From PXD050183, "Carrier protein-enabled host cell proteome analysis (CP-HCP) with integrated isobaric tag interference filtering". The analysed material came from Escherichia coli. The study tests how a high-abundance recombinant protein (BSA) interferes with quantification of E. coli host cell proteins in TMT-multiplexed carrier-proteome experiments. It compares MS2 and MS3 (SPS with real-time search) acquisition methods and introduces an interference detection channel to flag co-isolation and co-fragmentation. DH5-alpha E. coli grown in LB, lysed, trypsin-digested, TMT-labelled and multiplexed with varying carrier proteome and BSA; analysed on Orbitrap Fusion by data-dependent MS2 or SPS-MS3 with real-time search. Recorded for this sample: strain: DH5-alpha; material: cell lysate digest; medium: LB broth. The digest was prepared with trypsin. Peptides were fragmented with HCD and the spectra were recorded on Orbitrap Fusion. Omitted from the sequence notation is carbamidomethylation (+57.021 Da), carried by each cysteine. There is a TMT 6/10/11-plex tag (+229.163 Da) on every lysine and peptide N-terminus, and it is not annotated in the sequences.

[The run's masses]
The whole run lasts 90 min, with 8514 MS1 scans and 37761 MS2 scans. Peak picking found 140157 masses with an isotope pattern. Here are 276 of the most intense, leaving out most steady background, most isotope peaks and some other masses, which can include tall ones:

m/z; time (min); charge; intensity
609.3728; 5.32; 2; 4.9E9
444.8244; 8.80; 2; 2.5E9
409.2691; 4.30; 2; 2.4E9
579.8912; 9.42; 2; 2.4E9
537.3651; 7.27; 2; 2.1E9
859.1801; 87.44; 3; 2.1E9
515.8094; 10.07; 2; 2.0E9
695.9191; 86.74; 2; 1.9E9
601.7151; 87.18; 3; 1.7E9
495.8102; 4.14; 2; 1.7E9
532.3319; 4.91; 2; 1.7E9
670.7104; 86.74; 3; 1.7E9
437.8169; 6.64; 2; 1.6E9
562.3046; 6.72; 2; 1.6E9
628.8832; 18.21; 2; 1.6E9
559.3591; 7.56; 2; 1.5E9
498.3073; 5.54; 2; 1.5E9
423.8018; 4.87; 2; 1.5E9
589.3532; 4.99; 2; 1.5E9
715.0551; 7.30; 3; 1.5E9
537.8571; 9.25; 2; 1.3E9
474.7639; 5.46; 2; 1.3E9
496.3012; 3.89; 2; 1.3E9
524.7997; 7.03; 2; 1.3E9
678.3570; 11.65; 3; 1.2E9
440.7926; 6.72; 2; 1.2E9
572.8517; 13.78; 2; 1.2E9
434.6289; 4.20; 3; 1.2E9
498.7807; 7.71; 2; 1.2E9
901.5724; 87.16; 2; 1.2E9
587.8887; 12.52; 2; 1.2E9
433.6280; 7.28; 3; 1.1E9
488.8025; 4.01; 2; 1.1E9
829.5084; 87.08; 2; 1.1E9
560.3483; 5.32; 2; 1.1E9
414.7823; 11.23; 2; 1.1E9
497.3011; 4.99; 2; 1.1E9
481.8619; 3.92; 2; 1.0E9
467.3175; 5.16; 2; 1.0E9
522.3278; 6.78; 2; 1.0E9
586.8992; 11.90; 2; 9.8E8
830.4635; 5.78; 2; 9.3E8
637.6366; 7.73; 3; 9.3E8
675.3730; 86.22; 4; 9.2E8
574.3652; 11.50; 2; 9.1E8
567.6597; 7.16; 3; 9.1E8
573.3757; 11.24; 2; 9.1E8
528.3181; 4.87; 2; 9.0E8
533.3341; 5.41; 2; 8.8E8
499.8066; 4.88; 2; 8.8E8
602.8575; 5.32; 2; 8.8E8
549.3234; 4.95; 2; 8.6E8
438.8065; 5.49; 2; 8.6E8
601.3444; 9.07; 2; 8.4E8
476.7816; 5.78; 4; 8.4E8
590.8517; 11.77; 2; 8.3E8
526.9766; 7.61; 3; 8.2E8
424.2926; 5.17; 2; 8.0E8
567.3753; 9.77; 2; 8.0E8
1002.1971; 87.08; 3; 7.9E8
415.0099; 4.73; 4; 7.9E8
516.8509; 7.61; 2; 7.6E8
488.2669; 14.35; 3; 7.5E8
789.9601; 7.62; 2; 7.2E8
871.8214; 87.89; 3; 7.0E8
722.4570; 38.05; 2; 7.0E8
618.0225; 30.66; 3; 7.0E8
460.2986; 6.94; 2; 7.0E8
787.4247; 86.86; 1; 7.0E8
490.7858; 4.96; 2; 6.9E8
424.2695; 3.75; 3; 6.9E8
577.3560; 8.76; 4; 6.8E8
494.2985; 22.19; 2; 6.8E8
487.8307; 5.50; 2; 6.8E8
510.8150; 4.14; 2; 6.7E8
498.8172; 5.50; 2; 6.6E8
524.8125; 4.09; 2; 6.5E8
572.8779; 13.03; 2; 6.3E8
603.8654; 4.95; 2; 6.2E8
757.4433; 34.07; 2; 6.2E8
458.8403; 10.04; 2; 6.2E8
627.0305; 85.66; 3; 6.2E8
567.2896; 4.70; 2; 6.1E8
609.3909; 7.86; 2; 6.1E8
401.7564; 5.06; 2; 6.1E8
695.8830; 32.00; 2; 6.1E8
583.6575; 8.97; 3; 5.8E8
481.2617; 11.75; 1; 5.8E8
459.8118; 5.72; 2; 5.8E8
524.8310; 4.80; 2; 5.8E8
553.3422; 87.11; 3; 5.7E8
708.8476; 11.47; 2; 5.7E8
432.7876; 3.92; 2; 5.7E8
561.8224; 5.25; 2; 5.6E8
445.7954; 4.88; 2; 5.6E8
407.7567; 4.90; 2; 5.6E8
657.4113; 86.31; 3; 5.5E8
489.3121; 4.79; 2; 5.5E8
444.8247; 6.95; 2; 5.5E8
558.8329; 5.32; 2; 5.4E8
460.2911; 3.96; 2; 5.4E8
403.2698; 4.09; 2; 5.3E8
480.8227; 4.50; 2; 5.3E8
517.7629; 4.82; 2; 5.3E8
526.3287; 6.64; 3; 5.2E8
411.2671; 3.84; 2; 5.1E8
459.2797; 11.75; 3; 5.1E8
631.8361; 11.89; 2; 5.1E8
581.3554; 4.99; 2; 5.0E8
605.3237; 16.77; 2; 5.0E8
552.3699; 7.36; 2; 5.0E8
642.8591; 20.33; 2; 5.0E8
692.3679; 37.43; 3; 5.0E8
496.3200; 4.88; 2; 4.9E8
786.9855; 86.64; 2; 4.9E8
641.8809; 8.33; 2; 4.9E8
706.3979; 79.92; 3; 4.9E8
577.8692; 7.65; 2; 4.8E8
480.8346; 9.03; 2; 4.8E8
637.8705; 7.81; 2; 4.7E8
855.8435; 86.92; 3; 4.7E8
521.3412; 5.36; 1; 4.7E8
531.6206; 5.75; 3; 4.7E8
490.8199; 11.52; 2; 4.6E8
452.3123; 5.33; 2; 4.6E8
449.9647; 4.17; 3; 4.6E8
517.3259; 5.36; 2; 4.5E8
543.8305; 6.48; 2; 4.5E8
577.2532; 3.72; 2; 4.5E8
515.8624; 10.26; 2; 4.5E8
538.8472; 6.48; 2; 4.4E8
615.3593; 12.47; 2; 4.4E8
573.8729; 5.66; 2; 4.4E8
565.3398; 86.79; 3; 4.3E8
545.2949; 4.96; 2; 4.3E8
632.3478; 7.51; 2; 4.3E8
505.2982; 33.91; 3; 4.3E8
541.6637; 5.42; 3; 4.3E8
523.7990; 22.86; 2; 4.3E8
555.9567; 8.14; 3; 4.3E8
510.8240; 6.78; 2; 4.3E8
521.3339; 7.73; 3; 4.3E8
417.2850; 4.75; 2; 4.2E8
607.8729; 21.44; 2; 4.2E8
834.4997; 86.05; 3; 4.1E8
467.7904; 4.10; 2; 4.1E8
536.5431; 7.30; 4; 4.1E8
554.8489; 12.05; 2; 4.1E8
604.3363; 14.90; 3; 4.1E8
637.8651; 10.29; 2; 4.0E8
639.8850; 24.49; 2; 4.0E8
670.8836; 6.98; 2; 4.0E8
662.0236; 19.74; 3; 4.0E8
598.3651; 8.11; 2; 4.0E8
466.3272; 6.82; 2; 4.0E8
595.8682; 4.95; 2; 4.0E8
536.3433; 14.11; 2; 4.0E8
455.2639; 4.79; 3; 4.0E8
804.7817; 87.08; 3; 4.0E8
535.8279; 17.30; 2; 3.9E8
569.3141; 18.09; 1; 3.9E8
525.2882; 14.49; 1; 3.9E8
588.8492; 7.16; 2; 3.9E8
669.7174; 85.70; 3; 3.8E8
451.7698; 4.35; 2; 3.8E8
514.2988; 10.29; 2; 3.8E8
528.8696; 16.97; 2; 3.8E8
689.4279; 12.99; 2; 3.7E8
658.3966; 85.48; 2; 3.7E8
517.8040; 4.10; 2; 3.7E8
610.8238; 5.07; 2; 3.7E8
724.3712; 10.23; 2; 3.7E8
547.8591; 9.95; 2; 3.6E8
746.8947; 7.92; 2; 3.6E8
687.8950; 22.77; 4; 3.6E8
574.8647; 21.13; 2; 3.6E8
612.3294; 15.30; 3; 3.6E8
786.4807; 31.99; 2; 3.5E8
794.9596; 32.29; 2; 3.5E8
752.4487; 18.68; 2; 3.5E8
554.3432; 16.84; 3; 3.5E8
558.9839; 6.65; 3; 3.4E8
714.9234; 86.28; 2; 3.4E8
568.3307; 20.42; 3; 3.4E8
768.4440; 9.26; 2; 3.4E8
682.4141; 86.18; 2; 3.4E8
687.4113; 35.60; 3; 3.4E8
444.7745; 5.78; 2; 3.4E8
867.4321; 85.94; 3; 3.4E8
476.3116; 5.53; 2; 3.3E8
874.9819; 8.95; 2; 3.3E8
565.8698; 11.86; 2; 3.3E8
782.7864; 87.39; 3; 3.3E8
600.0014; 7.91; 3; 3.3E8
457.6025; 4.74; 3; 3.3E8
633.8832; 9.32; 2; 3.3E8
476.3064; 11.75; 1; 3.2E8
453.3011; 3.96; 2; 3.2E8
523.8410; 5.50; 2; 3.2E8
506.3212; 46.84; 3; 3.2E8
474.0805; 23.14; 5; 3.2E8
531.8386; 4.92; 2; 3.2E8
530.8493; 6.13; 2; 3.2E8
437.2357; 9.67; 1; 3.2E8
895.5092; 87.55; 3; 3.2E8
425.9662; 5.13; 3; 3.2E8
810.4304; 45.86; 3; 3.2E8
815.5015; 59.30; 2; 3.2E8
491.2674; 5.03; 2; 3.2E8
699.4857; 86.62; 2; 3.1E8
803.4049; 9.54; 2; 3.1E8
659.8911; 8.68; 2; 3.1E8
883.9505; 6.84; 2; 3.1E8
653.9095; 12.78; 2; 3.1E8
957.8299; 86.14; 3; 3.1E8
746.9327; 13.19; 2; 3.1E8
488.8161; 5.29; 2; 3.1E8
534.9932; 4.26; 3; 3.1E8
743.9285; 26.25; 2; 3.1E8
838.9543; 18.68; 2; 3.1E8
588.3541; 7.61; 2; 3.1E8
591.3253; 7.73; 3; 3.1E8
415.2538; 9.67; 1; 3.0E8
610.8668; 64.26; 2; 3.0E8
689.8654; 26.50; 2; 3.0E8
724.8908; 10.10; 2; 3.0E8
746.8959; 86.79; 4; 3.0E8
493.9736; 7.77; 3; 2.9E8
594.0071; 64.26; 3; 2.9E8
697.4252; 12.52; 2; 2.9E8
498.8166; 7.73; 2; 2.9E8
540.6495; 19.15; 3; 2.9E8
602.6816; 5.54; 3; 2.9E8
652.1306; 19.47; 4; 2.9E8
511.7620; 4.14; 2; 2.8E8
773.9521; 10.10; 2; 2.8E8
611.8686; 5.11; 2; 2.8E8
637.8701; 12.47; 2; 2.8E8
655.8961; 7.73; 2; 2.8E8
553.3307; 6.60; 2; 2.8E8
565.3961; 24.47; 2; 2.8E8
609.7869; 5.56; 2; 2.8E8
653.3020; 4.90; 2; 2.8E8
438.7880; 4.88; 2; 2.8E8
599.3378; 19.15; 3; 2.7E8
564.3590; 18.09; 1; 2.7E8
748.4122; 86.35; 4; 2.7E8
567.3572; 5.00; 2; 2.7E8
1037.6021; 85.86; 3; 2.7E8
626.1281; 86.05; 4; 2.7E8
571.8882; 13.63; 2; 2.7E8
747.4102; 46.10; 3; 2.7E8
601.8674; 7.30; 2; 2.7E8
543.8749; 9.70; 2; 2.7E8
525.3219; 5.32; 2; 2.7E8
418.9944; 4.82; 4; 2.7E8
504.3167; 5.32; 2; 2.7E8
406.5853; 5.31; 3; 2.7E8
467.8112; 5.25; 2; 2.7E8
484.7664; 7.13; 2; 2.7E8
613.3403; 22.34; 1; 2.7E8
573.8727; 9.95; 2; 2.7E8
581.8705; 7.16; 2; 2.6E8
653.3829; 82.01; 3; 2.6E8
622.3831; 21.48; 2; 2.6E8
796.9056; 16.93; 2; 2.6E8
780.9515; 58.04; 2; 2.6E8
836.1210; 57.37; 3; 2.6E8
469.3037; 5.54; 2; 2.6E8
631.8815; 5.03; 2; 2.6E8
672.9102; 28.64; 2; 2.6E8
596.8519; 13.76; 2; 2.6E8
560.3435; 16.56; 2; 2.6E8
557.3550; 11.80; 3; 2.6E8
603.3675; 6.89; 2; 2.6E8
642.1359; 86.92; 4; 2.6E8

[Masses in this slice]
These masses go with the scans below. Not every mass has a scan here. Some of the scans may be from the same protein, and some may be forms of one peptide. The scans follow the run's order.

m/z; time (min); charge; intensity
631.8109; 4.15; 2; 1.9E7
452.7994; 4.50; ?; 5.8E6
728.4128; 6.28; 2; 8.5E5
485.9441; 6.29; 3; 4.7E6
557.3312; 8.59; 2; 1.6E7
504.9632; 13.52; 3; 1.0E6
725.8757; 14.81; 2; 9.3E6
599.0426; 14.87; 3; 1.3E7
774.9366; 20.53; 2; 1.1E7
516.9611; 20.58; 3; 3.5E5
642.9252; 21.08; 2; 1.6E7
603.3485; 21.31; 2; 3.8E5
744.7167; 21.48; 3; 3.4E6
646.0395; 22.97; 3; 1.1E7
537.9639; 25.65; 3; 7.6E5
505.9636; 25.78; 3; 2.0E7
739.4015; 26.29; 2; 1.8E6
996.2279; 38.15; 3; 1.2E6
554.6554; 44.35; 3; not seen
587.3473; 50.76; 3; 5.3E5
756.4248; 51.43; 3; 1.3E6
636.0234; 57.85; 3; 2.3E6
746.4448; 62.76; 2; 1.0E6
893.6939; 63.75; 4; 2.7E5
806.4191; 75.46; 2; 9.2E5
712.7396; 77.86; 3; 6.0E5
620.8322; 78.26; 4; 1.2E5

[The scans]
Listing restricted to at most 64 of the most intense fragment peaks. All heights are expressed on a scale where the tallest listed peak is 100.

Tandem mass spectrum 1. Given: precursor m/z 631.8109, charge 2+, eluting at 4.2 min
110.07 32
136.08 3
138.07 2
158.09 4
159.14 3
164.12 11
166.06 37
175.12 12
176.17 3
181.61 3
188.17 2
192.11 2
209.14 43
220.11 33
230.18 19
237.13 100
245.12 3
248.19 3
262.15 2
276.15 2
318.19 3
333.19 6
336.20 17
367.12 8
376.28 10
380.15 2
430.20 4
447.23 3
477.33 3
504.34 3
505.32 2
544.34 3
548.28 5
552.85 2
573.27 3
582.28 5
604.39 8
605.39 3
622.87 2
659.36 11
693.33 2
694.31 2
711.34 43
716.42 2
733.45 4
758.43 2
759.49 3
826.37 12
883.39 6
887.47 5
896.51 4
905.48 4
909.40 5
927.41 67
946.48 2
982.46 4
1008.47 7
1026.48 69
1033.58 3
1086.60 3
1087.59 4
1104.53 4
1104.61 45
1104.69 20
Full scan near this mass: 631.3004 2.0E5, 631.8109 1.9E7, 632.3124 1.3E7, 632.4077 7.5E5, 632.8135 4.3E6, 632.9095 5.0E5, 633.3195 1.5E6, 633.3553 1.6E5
Peaks accounted for: no assignments
Candidates: unassigned

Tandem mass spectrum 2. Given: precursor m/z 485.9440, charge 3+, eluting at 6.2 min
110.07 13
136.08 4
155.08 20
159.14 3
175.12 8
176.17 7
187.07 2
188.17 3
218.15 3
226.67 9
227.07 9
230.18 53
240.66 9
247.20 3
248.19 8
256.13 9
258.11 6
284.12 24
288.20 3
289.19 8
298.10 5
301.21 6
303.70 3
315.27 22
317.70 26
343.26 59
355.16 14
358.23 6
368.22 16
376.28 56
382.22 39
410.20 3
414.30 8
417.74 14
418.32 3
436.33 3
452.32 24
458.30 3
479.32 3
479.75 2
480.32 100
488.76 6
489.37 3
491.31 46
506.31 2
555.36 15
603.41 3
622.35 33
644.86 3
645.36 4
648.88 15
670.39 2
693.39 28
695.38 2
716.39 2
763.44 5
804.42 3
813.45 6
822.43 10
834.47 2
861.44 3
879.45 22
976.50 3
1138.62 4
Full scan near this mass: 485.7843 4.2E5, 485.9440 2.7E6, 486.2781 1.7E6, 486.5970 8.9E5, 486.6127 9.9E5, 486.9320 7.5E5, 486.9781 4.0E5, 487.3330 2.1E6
Peaks accounted for:
y1 +K 376.28
y2 +D 491.31
y3 +M 622.35
y4 +A 693.39
y5 +E 822.43
y6 +G 879.45
y7 +P 976.50
y7^2+ 488.76
b1 +I 343.26
b2 +H 480.32
b2^2+ 240.66
b3^2+ +P 289.19
b4^2+ +G 317.70
b5 +E 763.44
b5^2+ 382.22
b6 +A 834.47
b6^2+ 417.74
y5-H2O 804.42
y6-H2O 861.44
y7-H2O^2+ 479.75
a1 315.27
a2 452.32
int PG 155.08
int GE 187.07
int GEA 258.11
int PGE 284.12
int PGEA 355.16
imm H 110.07
Candidates:
1) IHPGEAMDK (0.99)

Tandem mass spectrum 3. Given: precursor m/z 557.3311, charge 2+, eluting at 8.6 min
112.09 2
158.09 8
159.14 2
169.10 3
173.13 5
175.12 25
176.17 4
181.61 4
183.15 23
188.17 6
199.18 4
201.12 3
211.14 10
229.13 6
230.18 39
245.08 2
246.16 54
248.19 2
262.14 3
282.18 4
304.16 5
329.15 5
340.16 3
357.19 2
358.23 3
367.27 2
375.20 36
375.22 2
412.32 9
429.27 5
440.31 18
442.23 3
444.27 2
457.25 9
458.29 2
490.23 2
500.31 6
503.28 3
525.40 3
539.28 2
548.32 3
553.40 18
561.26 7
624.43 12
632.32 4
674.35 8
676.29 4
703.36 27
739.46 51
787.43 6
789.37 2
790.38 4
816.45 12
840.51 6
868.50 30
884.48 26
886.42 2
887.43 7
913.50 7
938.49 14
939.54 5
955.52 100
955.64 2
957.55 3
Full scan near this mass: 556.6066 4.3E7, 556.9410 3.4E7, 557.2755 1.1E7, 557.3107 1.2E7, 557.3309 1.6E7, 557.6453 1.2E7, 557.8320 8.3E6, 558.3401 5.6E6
Peaks accounted for: no assignments
Candidates: not identified

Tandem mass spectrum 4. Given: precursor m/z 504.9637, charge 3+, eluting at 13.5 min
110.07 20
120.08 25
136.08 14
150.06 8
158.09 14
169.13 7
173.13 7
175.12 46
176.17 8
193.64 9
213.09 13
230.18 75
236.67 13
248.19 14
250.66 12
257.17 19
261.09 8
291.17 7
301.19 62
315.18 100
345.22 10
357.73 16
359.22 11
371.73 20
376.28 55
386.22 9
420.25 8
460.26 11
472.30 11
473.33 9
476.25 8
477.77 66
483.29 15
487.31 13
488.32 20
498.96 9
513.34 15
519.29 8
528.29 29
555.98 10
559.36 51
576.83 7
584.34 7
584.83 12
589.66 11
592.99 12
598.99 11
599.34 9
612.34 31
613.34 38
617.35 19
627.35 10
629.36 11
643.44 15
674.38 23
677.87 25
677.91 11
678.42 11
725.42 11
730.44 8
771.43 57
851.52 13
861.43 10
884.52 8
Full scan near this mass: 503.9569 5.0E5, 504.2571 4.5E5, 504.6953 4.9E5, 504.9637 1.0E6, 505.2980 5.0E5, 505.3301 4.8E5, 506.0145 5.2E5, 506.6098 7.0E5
Peaks accounted for:
y1 +R 175.12
y3 +GL 345.22
y5 +TL 559.36
y6 +D 674.38
y7 +P 771.43
y7^2+ 386.22
y8 +L 884.52
b1^2+ +R 193.64
b2^2+ +N 250.66
b3 +E 629.36
b3^2+ 315.18
b4^2+ +L 371.73
b5^2+ +P 420.25
b6^2+ +D 477.77
b7^2+ +T 528.29
b8^2+ +L 584.83
b9^2+ +G 613.34
y1-NH3 158.09
b2-NH3 483.29
b3-NH3 612.34
b4-NH3 725.42
b7-H2O^2+ 519.29
precursor-H2O^3+ 498.96
int PD 213.09
Candidates:
1) RNELPDTLGLR (0.99)

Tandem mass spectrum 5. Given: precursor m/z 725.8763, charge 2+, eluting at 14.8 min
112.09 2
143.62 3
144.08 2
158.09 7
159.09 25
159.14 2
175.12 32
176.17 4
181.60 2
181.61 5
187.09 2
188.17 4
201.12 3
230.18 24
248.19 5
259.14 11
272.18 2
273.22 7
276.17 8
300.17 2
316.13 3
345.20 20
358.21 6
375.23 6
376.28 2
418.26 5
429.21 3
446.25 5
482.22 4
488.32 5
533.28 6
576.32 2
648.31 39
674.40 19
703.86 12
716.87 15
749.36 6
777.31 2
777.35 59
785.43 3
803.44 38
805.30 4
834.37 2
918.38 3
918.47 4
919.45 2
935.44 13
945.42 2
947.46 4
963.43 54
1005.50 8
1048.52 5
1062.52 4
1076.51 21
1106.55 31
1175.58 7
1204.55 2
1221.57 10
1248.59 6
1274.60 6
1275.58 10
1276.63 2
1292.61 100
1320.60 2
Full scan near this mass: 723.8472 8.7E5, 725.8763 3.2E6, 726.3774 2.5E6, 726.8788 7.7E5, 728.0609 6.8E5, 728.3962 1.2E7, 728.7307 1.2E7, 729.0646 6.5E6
Peaks accounted for:
y1 +R 175.12
y2 +T 276.17
y3 +V 375.23
y4 +I 488.32
y5 +W 674.40
y6 +E 803.44
y7 +D 918.47
y8 +S 1005.50
y9 +T 1106.55
b4 648.31
b5 +E 777.35
b6 +W 963.43
b7 +I 1076.51
b8 +V 1175.58
b9 +T 1276.63
y1-NH3 158.09
y2-NH3 259.14
y3-NH3 358.21
y6-H2O 785.43
b6-H2O 945.42
a5 749.36
a6 935.44
a7 1048.52
precursor-H2O^2+ 716.87
int VT 201.12
int WI-CO 272.18
int WI 300.17
int EW 316.13
int EWI 429.21
imm R-NH3 112.09
imm W 159.09
Candidates:
1) DTSDEWIVTR (0.99)

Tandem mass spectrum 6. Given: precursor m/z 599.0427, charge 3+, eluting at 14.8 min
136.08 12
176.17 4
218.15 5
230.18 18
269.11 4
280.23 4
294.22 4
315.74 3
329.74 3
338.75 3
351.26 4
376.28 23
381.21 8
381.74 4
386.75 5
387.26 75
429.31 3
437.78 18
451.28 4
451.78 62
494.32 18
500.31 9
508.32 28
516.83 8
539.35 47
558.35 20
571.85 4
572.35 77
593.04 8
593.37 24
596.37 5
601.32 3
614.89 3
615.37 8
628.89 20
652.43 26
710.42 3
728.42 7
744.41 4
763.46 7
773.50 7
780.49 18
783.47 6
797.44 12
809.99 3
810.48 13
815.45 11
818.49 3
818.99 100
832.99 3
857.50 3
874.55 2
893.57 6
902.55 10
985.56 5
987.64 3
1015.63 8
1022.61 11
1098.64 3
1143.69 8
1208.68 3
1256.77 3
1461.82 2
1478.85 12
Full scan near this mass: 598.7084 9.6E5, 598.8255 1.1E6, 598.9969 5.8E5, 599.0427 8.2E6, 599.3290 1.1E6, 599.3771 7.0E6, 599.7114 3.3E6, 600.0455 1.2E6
Peaks accounted for:
y1 +K 376.28
y2 +Y 539.35
y3 +I 652.43
y4 +Q 780.49
y5 +I 893.57
y6 +E 1022.61
y8 +AD 1208.68
b1^2+ +K 294.22
b2^2+ +A 329.74
b3 +D 773.50
b3^2+ 387.26
b4 +E 902.55
b4^2+ 451.78
b5 +I 1015.63
b5^2+ 508.32
b6 +Q 1143.69
b6^2+ 572.35
b7 +I 1256.77
b7^2+ 628.89
b8^2+ +Y 710.42
y4-NH3 763.46
a4 874.55
a5 987.64
precursor-H2O^3+ 593.04
precursor-NH3^3+ 593.37
imm Y 136.08
Candidates:
1) KADEIQIYK (0.99)

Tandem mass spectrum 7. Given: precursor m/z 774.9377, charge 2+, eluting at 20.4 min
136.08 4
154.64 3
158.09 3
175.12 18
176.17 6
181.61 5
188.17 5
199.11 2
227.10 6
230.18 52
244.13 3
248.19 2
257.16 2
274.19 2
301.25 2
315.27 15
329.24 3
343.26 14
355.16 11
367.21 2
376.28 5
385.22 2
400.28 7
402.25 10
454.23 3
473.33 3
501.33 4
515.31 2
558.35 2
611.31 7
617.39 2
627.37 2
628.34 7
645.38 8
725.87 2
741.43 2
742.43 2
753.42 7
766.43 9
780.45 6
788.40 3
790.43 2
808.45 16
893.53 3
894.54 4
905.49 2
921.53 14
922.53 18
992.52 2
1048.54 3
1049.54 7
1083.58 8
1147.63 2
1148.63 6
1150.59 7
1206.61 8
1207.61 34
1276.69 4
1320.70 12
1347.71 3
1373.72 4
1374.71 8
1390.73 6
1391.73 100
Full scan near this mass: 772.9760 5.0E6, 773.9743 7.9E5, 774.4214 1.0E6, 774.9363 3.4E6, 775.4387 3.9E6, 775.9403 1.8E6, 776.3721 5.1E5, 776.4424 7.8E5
Peaks accounted for:
y1 +R 175.12
y2 +V 274.19
y3 +Q 402.25
y5 +PE 628.34
y6 +L 741.43
y9 +GSY 1048.54
y11 +GT 1206.61
b1 +I 343.26
b2 +G 400.28
b3 +T 501.33
b4 +G 558.35
b5 +S 645.38
b6 +Y 808.45
b7 +L 921.53
b9 +PE 1147.63
y1-NH3 158.09
y2-NH3 257.16
y3-NH3 385.22
y5-NH3 611.31
b5-H2O 627.37
b6-H2O 790.43
a1 315.27
a3 473.33
a5 617.39
a6 780.45
a7 893.53
precursor-NH3^2+ 766.43
int PEQ 355.16
int PEQV 454.23
imm Y 136.08
Candidates:
1) IGTGSYLPEQVR (0.99)

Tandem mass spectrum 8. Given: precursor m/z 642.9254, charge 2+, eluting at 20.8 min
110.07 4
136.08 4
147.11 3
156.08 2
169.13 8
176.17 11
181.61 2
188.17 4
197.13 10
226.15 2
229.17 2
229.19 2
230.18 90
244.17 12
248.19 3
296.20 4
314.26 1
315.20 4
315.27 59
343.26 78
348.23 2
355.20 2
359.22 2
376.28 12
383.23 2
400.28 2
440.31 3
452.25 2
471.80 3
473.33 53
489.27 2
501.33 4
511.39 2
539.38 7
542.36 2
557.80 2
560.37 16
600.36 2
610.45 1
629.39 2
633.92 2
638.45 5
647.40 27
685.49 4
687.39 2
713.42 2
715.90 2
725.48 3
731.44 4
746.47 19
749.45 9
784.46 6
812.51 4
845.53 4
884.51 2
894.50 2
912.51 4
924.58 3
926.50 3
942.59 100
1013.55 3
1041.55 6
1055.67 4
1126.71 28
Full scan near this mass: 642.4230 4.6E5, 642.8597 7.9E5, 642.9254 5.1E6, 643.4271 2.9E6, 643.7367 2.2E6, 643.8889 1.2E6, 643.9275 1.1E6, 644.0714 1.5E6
Peaks accounted for:
y1 +K 376.28
y2 +P 473.33
y3 +S 560.37
y4 +S 647.40
y5 +V 746.47
y6 +V 845.53
y7 +P 942.59
y7^2+ 471.80
b1 +I 343.26
b2 +P 440.31
b3 +V 539.38
b4 +V 638.45
b5 +S 725.48
b6 +S 812.51
y3-H2O 542.36
y4-H2O 629.39
y4-H2O^2+ 315.20
y7-H2O 924.58
a1 315.27
a3 511.39
a4 610.45
precursor-H2O^2+ 633.92
int PV-CO 169.13
int PV 197.13
Candidates:
1) IPVVSSPK (0.99)

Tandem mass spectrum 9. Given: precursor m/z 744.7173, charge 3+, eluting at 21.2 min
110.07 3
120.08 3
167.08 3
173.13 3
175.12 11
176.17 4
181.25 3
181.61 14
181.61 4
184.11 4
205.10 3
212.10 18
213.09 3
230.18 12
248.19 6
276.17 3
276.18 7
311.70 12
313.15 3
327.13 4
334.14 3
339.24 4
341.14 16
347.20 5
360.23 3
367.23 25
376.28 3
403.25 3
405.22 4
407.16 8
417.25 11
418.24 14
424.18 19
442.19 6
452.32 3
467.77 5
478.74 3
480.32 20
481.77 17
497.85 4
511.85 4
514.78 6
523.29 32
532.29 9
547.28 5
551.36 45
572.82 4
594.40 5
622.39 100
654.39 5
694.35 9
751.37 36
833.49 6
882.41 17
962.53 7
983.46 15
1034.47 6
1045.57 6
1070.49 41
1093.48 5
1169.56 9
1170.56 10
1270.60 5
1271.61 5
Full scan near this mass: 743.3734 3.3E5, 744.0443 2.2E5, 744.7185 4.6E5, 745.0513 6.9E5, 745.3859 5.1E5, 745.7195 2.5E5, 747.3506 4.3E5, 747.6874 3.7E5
Peaks accounted for:
y1 +R 175.12
y2 +T 276.17
y3 +A 347.20
y4 +A 418.24
y5 +E 547.28
y6 +F 694.35
y7 +G 751.37
y8 +M 882.41
y9 +T 983.46
y10 +S 1070.49
y11 +V 1169.56
y12 +T 1270.60
b1 +H 367.23
b2 +I 480.32
b3 +A 551.36
b3^2+ 276.18
b4 +A 622.39
b4^2+ 311.70
b5^2+ +P 360.23
b6 +N 833.49
b6^2+ 417.25
b7 +E 962.53
b7^2+ 481.77
b8^2+ +T 532.29
b8-H2O 1045.57
b8-H2O^2+ 523.29
b9-H2O^2+ 572.82
a1 339.24
a2 452.32
a4 594.40
int PN-CO 184.11
int GF 205.10
int PN 212.10
int GFE 334.14
int PNE 341.14
int PNET 442.19
imm H 110.07
imm F 120.08
y11 13C 1170.56
y12 13C 1271.61
Candidates:
1) HIAAPNETVSTMGFEAATR (0.99)

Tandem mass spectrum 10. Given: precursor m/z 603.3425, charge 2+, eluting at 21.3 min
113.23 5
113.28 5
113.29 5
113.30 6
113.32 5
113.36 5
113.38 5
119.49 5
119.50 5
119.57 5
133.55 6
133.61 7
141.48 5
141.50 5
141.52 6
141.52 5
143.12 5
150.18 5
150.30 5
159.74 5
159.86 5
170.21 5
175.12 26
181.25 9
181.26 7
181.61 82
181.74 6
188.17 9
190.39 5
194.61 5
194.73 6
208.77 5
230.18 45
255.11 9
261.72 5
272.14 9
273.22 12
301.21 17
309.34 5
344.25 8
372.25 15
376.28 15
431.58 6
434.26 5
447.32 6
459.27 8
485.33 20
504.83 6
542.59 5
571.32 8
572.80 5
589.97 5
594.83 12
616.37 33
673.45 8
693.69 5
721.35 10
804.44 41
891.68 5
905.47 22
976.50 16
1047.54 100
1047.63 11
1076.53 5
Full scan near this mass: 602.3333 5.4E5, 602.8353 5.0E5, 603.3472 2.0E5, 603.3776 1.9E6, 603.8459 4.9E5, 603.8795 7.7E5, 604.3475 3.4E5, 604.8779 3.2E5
Peaks accounted for:
y1 +R 175.12
y4 +GIN 459.27
y6 +MM 721.35
y8 +AL 905.47
b1 +A 301.21
b2 +A 372.25
b3 +L 485.33
b4 +M 616.37
b6 +MG 804.44
y2-NH3 272.14
a1 273.22
a2 344.25
precursor-NH3^2+ 594.83
Candidates:
1) AALMMGINR (0.98)

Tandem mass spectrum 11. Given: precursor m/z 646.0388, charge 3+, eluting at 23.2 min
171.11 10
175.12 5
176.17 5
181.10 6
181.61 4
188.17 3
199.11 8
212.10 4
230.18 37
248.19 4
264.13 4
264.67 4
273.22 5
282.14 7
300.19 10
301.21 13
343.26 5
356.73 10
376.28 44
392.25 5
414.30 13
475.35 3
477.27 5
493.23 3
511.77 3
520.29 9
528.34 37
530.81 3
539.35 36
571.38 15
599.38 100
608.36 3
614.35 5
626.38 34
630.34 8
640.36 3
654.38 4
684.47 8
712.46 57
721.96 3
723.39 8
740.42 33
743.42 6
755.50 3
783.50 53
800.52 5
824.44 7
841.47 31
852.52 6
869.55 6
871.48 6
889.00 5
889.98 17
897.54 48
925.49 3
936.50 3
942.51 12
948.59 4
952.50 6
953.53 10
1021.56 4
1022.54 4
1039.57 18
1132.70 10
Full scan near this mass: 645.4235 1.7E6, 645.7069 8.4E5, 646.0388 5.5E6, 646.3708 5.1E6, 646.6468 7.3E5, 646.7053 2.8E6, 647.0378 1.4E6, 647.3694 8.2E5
Peaks accounted for:
y1 +K 376.28
y2 +Y 539.35
y3 +S 626.38
y4 +N 740.42
y5 +T 841.47
y6 +T 942.51
y7 +P 1039.57
y7^2+ 520.29
b1 +A 301.21
b2 +I 414.30
b3 +N 528.34
b4 +A 599.38
b5 +L 712.46
b6 +A 783.50
b7 +N 897.54
y3-H2O 608.36
y4-NH3 723.39
y5-NH3 824.44
y6-NH3 925.49
y7-H2O 1021.56
y7-NH3 1022.54
y7-NH3^2+ 511.77
a1 273.22
a4 571.38
a5 684.47
a6 755.50
a7 869.55
precursor-NH3^3+ 640.36
int PT-CO 171.11
int PT-H2O 181.10
int PT 199.11
int NP 212.10
Candidates:
1) AINALANPTTNSYK (0.99)

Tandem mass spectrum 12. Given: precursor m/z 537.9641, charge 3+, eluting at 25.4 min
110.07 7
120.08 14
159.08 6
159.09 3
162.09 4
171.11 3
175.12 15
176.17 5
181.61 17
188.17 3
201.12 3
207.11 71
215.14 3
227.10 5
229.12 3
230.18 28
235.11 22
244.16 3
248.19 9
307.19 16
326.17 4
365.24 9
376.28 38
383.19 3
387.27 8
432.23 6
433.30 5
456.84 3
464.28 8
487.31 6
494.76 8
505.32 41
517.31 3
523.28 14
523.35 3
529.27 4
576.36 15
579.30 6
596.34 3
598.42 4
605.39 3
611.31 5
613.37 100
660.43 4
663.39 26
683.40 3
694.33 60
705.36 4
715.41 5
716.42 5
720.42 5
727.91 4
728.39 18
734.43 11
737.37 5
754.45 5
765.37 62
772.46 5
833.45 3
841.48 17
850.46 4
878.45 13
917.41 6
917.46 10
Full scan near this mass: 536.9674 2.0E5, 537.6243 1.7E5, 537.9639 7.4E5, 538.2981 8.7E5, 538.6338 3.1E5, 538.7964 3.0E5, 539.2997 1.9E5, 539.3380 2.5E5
Peaks accounted for:
y1 +K 376.28
y2 +E 505.32
y3 +A 576.36
y4 +S 663.39
y5 +A 734.43
b2 +DS 432.23
b3 +F 579.30
b4 +D 694.33
b5 +A 765.37
b6 +L 878.45
y2-H2O 487.31
y2-H2O^2+ 244.16
y5-H2O 716.42
a5 737.37
a6 850.46
imm F 120.08
Candidates:
1) DSFDALASAEK (0.99)

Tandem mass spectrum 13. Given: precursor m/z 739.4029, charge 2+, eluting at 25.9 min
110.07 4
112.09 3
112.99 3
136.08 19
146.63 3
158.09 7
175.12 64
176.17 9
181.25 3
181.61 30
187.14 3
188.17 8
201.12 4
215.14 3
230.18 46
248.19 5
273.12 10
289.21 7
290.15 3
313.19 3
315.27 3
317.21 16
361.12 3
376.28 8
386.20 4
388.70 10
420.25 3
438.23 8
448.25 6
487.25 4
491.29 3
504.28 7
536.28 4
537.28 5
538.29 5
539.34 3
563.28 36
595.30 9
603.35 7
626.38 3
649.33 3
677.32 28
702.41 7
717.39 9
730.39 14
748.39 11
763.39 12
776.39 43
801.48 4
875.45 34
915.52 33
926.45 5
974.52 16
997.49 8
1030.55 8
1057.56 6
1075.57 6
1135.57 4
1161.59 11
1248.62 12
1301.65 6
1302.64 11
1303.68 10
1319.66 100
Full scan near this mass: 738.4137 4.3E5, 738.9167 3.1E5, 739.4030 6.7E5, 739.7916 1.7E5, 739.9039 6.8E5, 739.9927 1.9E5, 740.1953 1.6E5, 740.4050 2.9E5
Peaks accounted for:
y1 +R 175.12
y2 +D 290.15
y4 +TL 504.28
y5 +V 603.35
y6 +V 702.41
y7 +V 801.48
y8 +N 915.52
y9 +D 1030.55
y10 +M 1161.59
b1 +S 317.21
b2 +M 448.25
b3 +D 563.28
b4 +N 677.32
b5 +V 776.39
b6 +V 875.45
b7 +V 974.52
b8 +T 1075.57
b10 +LD 1303.68
y1-NH3 158.09
y2-NH3 273.12
y3-NH3 386.20
y4-NH3 487.25
b8-H2O 1057.56
a1 289.21
a2 420.25
precursor-H2O^2+ 730.39
int TL-CO 187.14
int VT 201.12
int TL 215.14
int NVV 313.19
int MDN 361.12
imm R-NH3 112.09
Candidates:
1) SMDNVVVTLDR (0.99)

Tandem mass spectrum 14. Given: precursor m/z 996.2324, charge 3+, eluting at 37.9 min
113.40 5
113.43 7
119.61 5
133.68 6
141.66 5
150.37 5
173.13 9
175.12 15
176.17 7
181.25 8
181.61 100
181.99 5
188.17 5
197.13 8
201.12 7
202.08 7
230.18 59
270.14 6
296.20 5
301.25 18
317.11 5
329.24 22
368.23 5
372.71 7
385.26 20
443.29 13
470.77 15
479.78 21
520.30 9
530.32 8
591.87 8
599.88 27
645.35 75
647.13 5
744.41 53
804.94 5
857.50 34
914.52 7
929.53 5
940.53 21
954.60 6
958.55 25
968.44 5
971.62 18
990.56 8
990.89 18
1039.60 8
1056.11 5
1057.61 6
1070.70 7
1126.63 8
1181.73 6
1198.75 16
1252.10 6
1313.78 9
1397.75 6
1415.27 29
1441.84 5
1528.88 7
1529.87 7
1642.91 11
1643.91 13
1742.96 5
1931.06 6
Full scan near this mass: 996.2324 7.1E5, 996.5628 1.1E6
Peaks accounted for:
y1 +R 175.12
y3 +PL 385.26
y6 +TQK 971.62
y7 +V 1070.70
y8 +Q 1198.75
y8^2+ 599.88
y9 +D 1313.78
y10 +Q 1441.84
y11 +S 1528.88
y12 +N 1642.91
b1 +V 329.24
b2 +N 443.29
b3 +S 530.32
b4 +D 645.35
b5 +V 744.41
b6 +L 857.50
b7 +T 958.55
b8 +V 1057.61
y3-NH3 368.23
y6-NH3 954.60
y8-NH3 1181.73
b7-H2O 940.53
b8-H2O 1039.60
b9-H2O 1126.63
b22-H2O^2+ 1397.75
a1 301.25
precursor-NH3^3+ 990.56
int TV-CO 173.13
int TV 201.12
int NS 202.08
int NSD 317.11
y12 13C 1643.91
Candidates:
1) VNSDVLTVSTVNSQDQVTQKPLR (0.99)

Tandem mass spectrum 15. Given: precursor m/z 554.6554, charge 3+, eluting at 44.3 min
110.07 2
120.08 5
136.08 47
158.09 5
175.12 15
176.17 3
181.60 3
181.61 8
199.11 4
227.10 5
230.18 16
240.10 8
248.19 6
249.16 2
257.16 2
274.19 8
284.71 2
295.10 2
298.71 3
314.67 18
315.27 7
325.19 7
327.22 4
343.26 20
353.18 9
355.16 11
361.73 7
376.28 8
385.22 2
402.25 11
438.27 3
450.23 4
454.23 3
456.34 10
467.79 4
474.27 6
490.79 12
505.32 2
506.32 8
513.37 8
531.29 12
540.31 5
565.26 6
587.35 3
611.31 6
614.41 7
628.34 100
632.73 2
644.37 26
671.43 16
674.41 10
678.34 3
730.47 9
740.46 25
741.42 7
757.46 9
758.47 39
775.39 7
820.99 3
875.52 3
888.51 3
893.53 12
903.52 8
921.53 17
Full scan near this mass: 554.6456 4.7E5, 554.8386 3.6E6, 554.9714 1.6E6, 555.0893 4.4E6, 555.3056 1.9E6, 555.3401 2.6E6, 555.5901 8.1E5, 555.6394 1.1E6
Against scan 7, the neutral mass is about 113.08 Da heavier. Shared peaks include scan 7's b1, y1, y2, y3, y5 and y6. Moved by the same mass: scan 7's b2 to 513.37 (b3 here), b3 to 614.41 (b4 here), b4 to 671.43 (b5 here), b5 to 758.47 (b6 here), b6 to 921.53 (b7 here).
Peaks accounted for:
y1 +R 175.12
y2 +V 274.19
y3 +Q 402.25
y4 +E 531.29
y5 +P 628.34
y5^2+ 314.67
y6 +L 741.42
b1 +I 343.26
b2 +I 456.34
b3 +G 513.37
b4 +T 614.41
b5 +G 671.43
b6 +S 758.47
b7 +Y 921.53
y1-NH3 158.09
y2-NH3 257.16
y3-NH3 385.22
y5-NH3 611.31
b6-H2O 740.46
b7-H2O 903.52
a1 315.27
a6 730.47
a7 893.53
int PE-CO 199.11
int PE 227.10
int PEQ 355.16
int PEQV 454.23
imm Y 136.08
Candidates:
1) IIGTGSYLPEQVR (0.99)

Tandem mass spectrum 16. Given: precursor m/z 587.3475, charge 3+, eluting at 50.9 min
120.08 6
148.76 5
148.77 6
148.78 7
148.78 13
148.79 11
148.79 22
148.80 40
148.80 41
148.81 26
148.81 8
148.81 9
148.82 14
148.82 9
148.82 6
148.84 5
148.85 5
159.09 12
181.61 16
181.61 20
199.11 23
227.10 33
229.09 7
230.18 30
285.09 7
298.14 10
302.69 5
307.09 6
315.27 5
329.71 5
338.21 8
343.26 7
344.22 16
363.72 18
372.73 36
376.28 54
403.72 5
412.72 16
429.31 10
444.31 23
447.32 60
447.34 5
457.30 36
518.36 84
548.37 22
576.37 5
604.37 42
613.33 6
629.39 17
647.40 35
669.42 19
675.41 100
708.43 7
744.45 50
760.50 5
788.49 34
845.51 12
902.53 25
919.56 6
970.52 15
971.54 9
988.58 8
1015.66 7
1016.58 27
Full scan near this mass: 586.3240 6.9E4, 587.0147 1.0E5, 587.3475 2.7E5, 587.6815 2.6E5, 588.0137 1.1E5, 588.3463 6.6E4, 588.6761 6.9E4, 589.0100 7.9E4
Peaks accounted for:
y1 +K 376.28
y2 +A 447.32
y3 +A 518.36
y4 +E 647.40
y5 +P 744.45
y5^2+ 372.73
b1 +N 344.22
b2 +I 457.30
b3 +F 604.37
b4 +A 675.41
b5 +I 788.49
b6 +G 845.51
b7 +G 902.53
b8 +N 1016.58
y4-H2O 629.39
y5-H2O^2+ 363.72
a2 429.31
a3 576.37
a5 760.50
a8 988.58
int GGN 229.09
imm F 120.08
Candidates:
1) NIFAIGGNPEAAK (0.99)

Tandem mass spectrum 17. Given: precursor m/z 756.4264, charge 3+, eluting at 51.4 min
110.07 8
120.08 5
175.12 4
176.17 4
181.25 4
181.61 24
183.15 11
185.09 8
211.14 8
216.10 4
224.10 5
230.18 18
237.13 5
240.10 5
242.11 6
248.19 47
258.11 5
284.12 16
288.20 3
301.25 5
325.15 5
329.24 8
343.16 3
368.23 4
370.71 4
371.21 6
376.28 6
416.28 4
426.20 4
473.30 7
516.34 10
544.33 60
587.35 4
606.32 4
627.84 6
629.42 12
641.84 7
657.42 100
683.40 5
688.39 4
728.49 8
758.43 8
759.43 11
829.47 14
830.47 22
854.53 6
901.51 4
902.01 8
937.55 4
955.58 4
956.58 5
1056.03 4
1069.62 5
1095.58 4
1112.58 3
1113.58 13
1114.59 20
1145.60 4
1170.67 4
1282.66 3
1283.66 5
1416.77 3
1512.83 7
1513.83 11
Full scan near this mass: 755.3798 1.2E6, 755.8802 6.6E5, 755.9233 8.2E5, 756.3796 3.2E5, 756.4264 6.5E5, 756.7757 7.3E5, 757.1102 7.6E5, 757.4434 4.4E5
Peaks accounted for: no assignments
Candidates: unidentified

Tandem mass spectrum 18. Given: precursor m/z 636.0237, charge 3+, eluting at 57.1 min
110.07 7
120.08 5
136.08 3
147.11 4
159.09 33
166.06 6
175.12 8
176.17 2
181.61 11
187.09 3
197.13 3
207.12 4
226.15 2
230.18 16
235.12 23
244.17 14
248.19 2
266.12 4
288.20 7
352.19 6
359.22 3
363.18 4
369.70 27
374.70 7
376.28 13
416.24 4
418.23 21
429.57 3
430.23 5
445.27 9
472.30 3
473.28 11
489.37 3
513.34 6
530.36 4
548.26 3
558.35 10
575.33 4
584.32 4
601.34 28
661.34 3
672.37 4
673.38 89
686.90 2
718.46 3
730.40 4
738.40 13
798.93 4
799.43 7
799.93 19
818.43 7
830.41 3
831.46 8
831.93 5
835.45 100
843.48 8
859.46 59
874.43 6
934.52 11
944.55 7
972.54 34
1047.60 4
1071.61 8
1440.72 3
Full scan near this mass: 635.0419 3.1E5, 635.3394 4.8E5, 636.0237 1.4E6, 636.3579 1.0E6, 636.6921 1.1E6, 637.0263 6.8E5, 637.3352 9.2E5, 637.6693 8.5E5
Peaks accounted for:
y1 +R 175.12
y2 +L 288.20
y4 +AN 473.28
y5 +Q 601.34
y6 +H 738.40
y6^2+ 369.70
y7 +P 835.45
y7^2+ 418.23
y8 +V 934.52
y9 +L 1047.60
b4 673.38
b5 +W 859.46
b6 +L 972.54
b7 +V 1071.61
y5-NH3 584.32
y7-NH3 818.43
a5 831.46
a6 944.55
int VP 197.13
int PH-CO 207.12
int PH 235.12
int HQ 266.12
int PHQ 363.18
int PHQAN 548.26
int PHQANL 661.34
imm H 110.07
imm W 159.09
Candidates:
1) SQLDWLVPHQANLR (0.99)

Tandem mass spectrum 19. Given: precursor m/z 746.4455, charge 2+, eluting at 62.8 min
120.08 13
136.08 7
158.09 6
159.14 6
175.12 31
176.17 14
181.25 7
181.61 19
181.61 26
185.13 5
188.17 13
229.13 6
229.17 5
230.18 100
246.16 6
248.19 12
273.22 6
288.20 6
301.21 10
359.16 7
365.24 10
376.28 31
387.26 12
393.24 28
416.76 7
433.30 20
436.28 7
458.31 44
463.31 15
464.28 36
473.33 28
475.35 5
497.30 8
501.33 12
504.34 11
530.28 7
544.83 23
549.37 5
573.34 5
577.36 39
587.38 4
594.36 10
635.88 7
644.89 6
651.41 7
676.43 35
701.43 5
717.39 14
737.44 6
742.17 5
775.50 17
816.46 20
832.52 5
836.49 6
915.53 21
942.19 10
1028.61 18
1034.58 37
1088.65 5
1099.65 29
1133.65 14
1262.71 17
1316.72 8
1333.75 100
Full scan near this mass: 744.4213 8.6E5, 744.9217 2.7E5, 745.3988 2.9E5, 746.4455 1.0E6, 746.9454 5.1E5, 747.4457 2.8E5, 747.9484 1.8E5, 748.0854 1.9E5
Peaks accounted for:
y1 +R 175.12
y2 +A 246.16
y4 +VL 458.31
y5 +D 573.34
y7 +GS 717.39
y8 +V 816.46
y9 +V 915.53
y10 +L 1028.61
y11 +A 1099.65
b1 +Y 393.24
b2 +A 464.28
b3 +L 577.36
b4 +V 676.43
b5 +V 775.50
b6 +G 832.52
b8 +SD 1034.58
b9 +V 1133.65
y1-NH3 158.09
y2-NH3 229.13
a1 365.24
a2 436.28
a3 549.37
precursor-H2O^2+ 737.44
int AL 185.13
int VGSD 359.16
imm Y 136.08
Candidates:
1) YALVVGSDVLAR (0.99)

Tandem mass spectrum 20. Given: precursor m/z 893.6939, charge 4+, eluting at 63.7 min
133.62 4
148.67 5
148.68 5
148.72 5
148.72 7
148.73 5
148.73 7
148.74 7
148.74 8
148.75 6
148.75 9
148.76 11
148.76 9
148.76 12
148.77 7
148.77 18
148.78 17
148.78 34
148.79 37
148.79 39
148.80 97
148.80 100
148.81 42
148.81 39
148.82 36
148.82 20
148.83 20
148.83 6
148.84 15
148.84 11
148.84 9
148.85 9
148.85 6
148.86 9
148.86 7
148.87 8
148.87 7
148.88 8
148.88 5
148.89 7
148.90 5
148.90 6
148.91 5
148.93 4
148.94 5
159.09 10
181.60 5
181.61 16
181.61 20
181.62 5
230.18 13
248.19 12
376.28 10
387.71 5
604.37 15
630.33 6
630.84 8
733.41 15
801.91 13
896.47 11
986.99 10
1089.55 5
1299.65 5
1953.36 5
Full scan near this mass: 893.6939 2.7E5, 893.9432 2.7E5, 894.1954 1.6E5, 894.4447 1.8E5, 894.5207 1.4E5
Peaks accounted for:
y1 +K 376.28
y4 +GGN 604.37
y5 +E 733.41
y6 +Y 896.47
y10 1299.65
b9 1089.55
b11^2+ +VA 630.33
b14^2+ +IDD 801.91
b18^2+ 986.99
imm W 159.09
b11^2+ 13C 630.84
Candidates:
1) FGSSISGSHVAIDDIEGAWNSSTQYEGGNK (0.90)

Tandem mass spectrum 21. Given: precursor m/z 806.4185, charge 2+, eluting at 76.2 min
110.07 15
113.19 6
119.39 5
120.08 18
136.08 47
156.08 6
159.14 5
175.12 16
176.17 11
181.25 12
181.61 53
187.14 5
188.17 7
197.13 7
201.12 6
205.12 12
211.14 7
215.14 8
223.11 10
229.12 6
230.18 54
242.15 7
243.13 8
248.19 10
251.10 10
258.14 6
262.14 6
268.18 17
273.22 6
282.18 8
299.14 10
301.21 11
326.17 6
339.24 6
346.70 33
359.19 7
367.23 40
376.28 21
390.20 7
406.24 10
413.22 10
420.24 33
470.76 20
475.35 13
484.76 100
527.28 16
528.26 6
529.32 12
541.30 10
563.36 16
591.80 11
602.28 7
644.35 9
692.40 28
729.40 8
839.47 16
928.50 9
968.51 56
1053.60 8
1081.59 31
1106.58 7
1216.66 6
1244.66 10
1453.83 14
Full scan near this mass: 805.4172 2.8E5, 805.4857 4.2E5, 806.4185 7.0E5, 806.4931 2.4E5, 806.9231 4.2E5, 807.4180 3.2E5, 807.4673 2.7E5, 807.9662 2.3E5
Peaks accounted for:
y2 +SV 205.12
b1 +H 367.23
b3 +PV 563.36
b4 +E 692.40
b5 +F 839.47
b5^2+ 420.24
b6 +E 968.51
b6^2+ 484.76
b7 +L 1081.59
b7^2+ 541.30
b8 +Y 1244.66
a1 339.24
a7 1053.60
a8 1216.66
int PV 197.13
int VE-CO 201.12
int EL-CO 215.14
int YS-CO 223.11
int VE 229.12
int EL 243.13
int YS 251.10
int PVE 326.17
int FEL 390.20
imm H 110.07
imm F 120.08
imm Y 136.08
Candidates:
1) HPVEFELYYSV (0.99)

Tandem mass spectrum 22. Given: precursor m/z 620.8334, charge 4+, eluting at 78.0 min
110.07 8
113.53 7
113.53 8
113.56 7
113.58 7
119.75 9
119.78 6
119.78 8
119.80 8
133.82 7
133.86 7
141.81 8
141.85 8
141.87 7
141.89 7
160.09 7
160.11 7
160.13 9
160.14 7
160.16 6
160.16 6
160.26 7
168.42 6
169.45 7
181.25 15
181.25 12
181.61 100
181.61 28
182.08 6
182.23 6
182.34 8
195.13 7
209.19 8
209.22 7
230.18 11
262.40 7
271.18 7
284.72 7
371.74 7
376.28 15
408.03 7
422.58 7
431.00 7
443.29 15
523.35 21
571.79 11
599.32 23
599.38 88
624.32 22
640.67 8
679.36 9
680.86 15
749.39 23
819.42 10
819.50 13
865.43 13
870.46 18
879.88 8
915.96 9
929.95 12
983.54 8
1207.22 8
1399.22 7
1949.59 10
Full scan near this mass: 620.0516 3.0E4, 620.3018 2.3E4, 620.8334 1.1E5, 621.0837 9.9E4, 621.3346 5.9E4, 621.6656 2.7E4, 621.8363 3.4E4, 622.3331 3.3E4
Peaks accounted for:
y1 +K 376.28
y2 +F 523.35
y9^2+ 624.32
y10^2+ +L 680.86
y11^2+ +H 749.39
b2 +VN 443.29
b6 870.46
b7 +I 983.54
b15^2+ 929.95
imm H 110.07
Candidates:
1) VNPENSIHLTMAGNEVFK, carrying a sodium ion in place of a proton (+21.982 Da) at an undetermined site (0.40)

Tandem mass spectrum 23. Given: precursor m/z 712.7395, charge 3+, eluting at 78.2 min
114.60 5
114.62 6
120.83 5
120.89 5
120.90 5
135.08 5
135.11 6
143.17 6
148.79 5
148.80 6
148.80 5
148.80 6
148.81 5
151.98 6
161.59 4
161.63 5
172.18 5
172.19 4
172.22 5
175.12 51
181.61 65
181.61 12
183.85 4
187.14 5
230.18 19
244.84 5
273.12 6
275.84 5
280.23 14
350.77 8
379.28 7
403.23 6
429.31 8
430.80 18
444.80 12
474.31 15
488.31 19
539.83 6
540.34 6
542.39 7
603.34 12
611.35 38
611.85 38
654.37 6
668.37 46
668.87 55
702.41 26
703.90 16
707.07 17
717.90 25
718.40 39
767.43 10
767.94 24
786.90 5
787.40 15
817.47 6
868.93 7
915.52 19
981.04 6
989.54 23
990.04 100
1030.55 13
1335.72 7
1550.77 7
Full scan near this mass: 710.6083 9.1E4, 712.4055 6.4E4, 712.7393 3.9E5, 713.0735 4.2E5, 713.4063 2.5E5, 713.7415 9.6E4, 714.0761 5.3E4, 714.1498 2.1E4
Compared with scan 13, the neutral mass is about 658.41 Da heavier. Shared peaks include scan 13's y1, y5, y6, y8 and y9. Moved by the same mass: scan 13's b4 to 1335.72 (b8 here).
Peaks accounted for:
y1 +R 175.12
y3 +LD 403.23
y5 +VT 603.34
y6 +V 702.41
y8 +NV 915.52
y9 +D 1030.55
b2^2+ +KL 350.77
b3^2+ +G 379.28
b4^2+ +M 444.80
b5^2+ +S 488.31
b7^2+ +MD 611.35
b8 +N 1335.72
b8^2+ 668.37
b9^2+ +V 717.90
b10^2+ +V 767.43
y2-NH3 273.12
precursor-NH3^3+ 707.07
b7^2+ 13C 611.85
b8^2+ 13C 668.87
b9^2+ 13C 718.40
Candidates:
1) KLGMSMDNVVVTLDR (0.99)

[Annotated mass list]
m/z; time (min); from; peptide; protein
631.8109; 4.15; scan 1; unassigned; -
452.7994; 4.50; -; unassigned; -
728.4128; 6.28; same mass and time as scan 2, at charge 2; IHPGEAMDK; glnA
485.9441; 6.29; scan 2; IHPGEAMDK; glnA
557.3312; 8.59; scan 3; unassigned; -
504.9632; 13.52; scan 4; RNELPDTLGLR; hxpB
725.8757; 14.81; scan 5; DTSDEWIVTR; fabH
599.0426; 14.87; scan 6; KADEIQIYK; glnA
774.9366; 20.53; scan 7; IGTGSYLPEQVR; fabH
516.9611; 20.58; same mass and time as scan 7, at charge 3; IGTGSYLPEQVR; fabH
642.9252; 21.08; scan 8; IPVVSSPK; glnA
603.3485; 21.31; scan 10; AALMMGINR; fis
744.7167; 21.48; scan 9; HIAAPNETVSTMGFEAATR; fabH
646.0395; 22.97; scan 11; AINALANPTTNSYK; glnA
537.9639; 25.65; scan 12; DSFDALASAEK; hxpB
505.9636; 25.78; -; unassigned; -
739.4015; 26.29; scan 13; SMDNVVVTLDR; fabH
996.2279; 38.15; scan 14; VNSDVLTVSTVNSQDQVTQKPLR; fis
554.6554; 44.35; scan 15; IIGTGSYLPEQVR; fabH
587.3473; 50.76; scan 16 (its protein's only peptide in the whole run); NIFAIGGNPEAAK; mglC (rests on one peptide)
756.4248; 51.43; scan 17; unassigned; -
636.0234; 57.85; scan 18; SQLDWLVPHQANLR; fabH
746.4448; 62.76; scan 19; YALVVGSDVLAR; fabH
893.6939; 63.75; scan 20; FGSSISGSHVAIDDIEGAWNSSTQYEGGNK; glnA
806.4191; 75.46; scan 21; HPVEFELYYSV; glnA
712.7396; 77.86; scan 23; KLGMSMDNVVVTLDR; fabH
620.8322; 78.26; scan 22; VNPENSIHLTMAGNEVFK and a sodium ion in place of a proton (+21.982 Da), position not fixed by the fragments (only a guess); fabH, if the peptide is right

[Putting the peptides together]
- Scans 2, 6, 8, 11, 20 and 21: 6 peptides of Glutamine synthetase (glnA, P0A9C7). These scans cover residues 141-170, 232-240, 308-321, 346-353, 387-395 and 459-469 of its 469 residues.
- Scans 4 and 12: 2 peptides of Hexitol phosphatase B (hxpB, Q7ADF8). These scans cover residues 43-53 and 133-143 of its 222 residues.
- Scans 5, 7, 9, 13, 15, 18, 19 and 23: 8 peptides of Beta-ketoacyl-[acyl-carrier-protein] synthase III (fabH, P0A6R2). These scans cover residues 5-17, 27-36, 43-61, 133-144, 236-249 and 257-271 of its 317 residues. Scan 22 may belong here too.
- Scans 10 and 14: 2 peptides of DNA-binding protein Fis (fis, P0A6R5). These scans cover residues 6-28 and 77-85 of its 98 residues.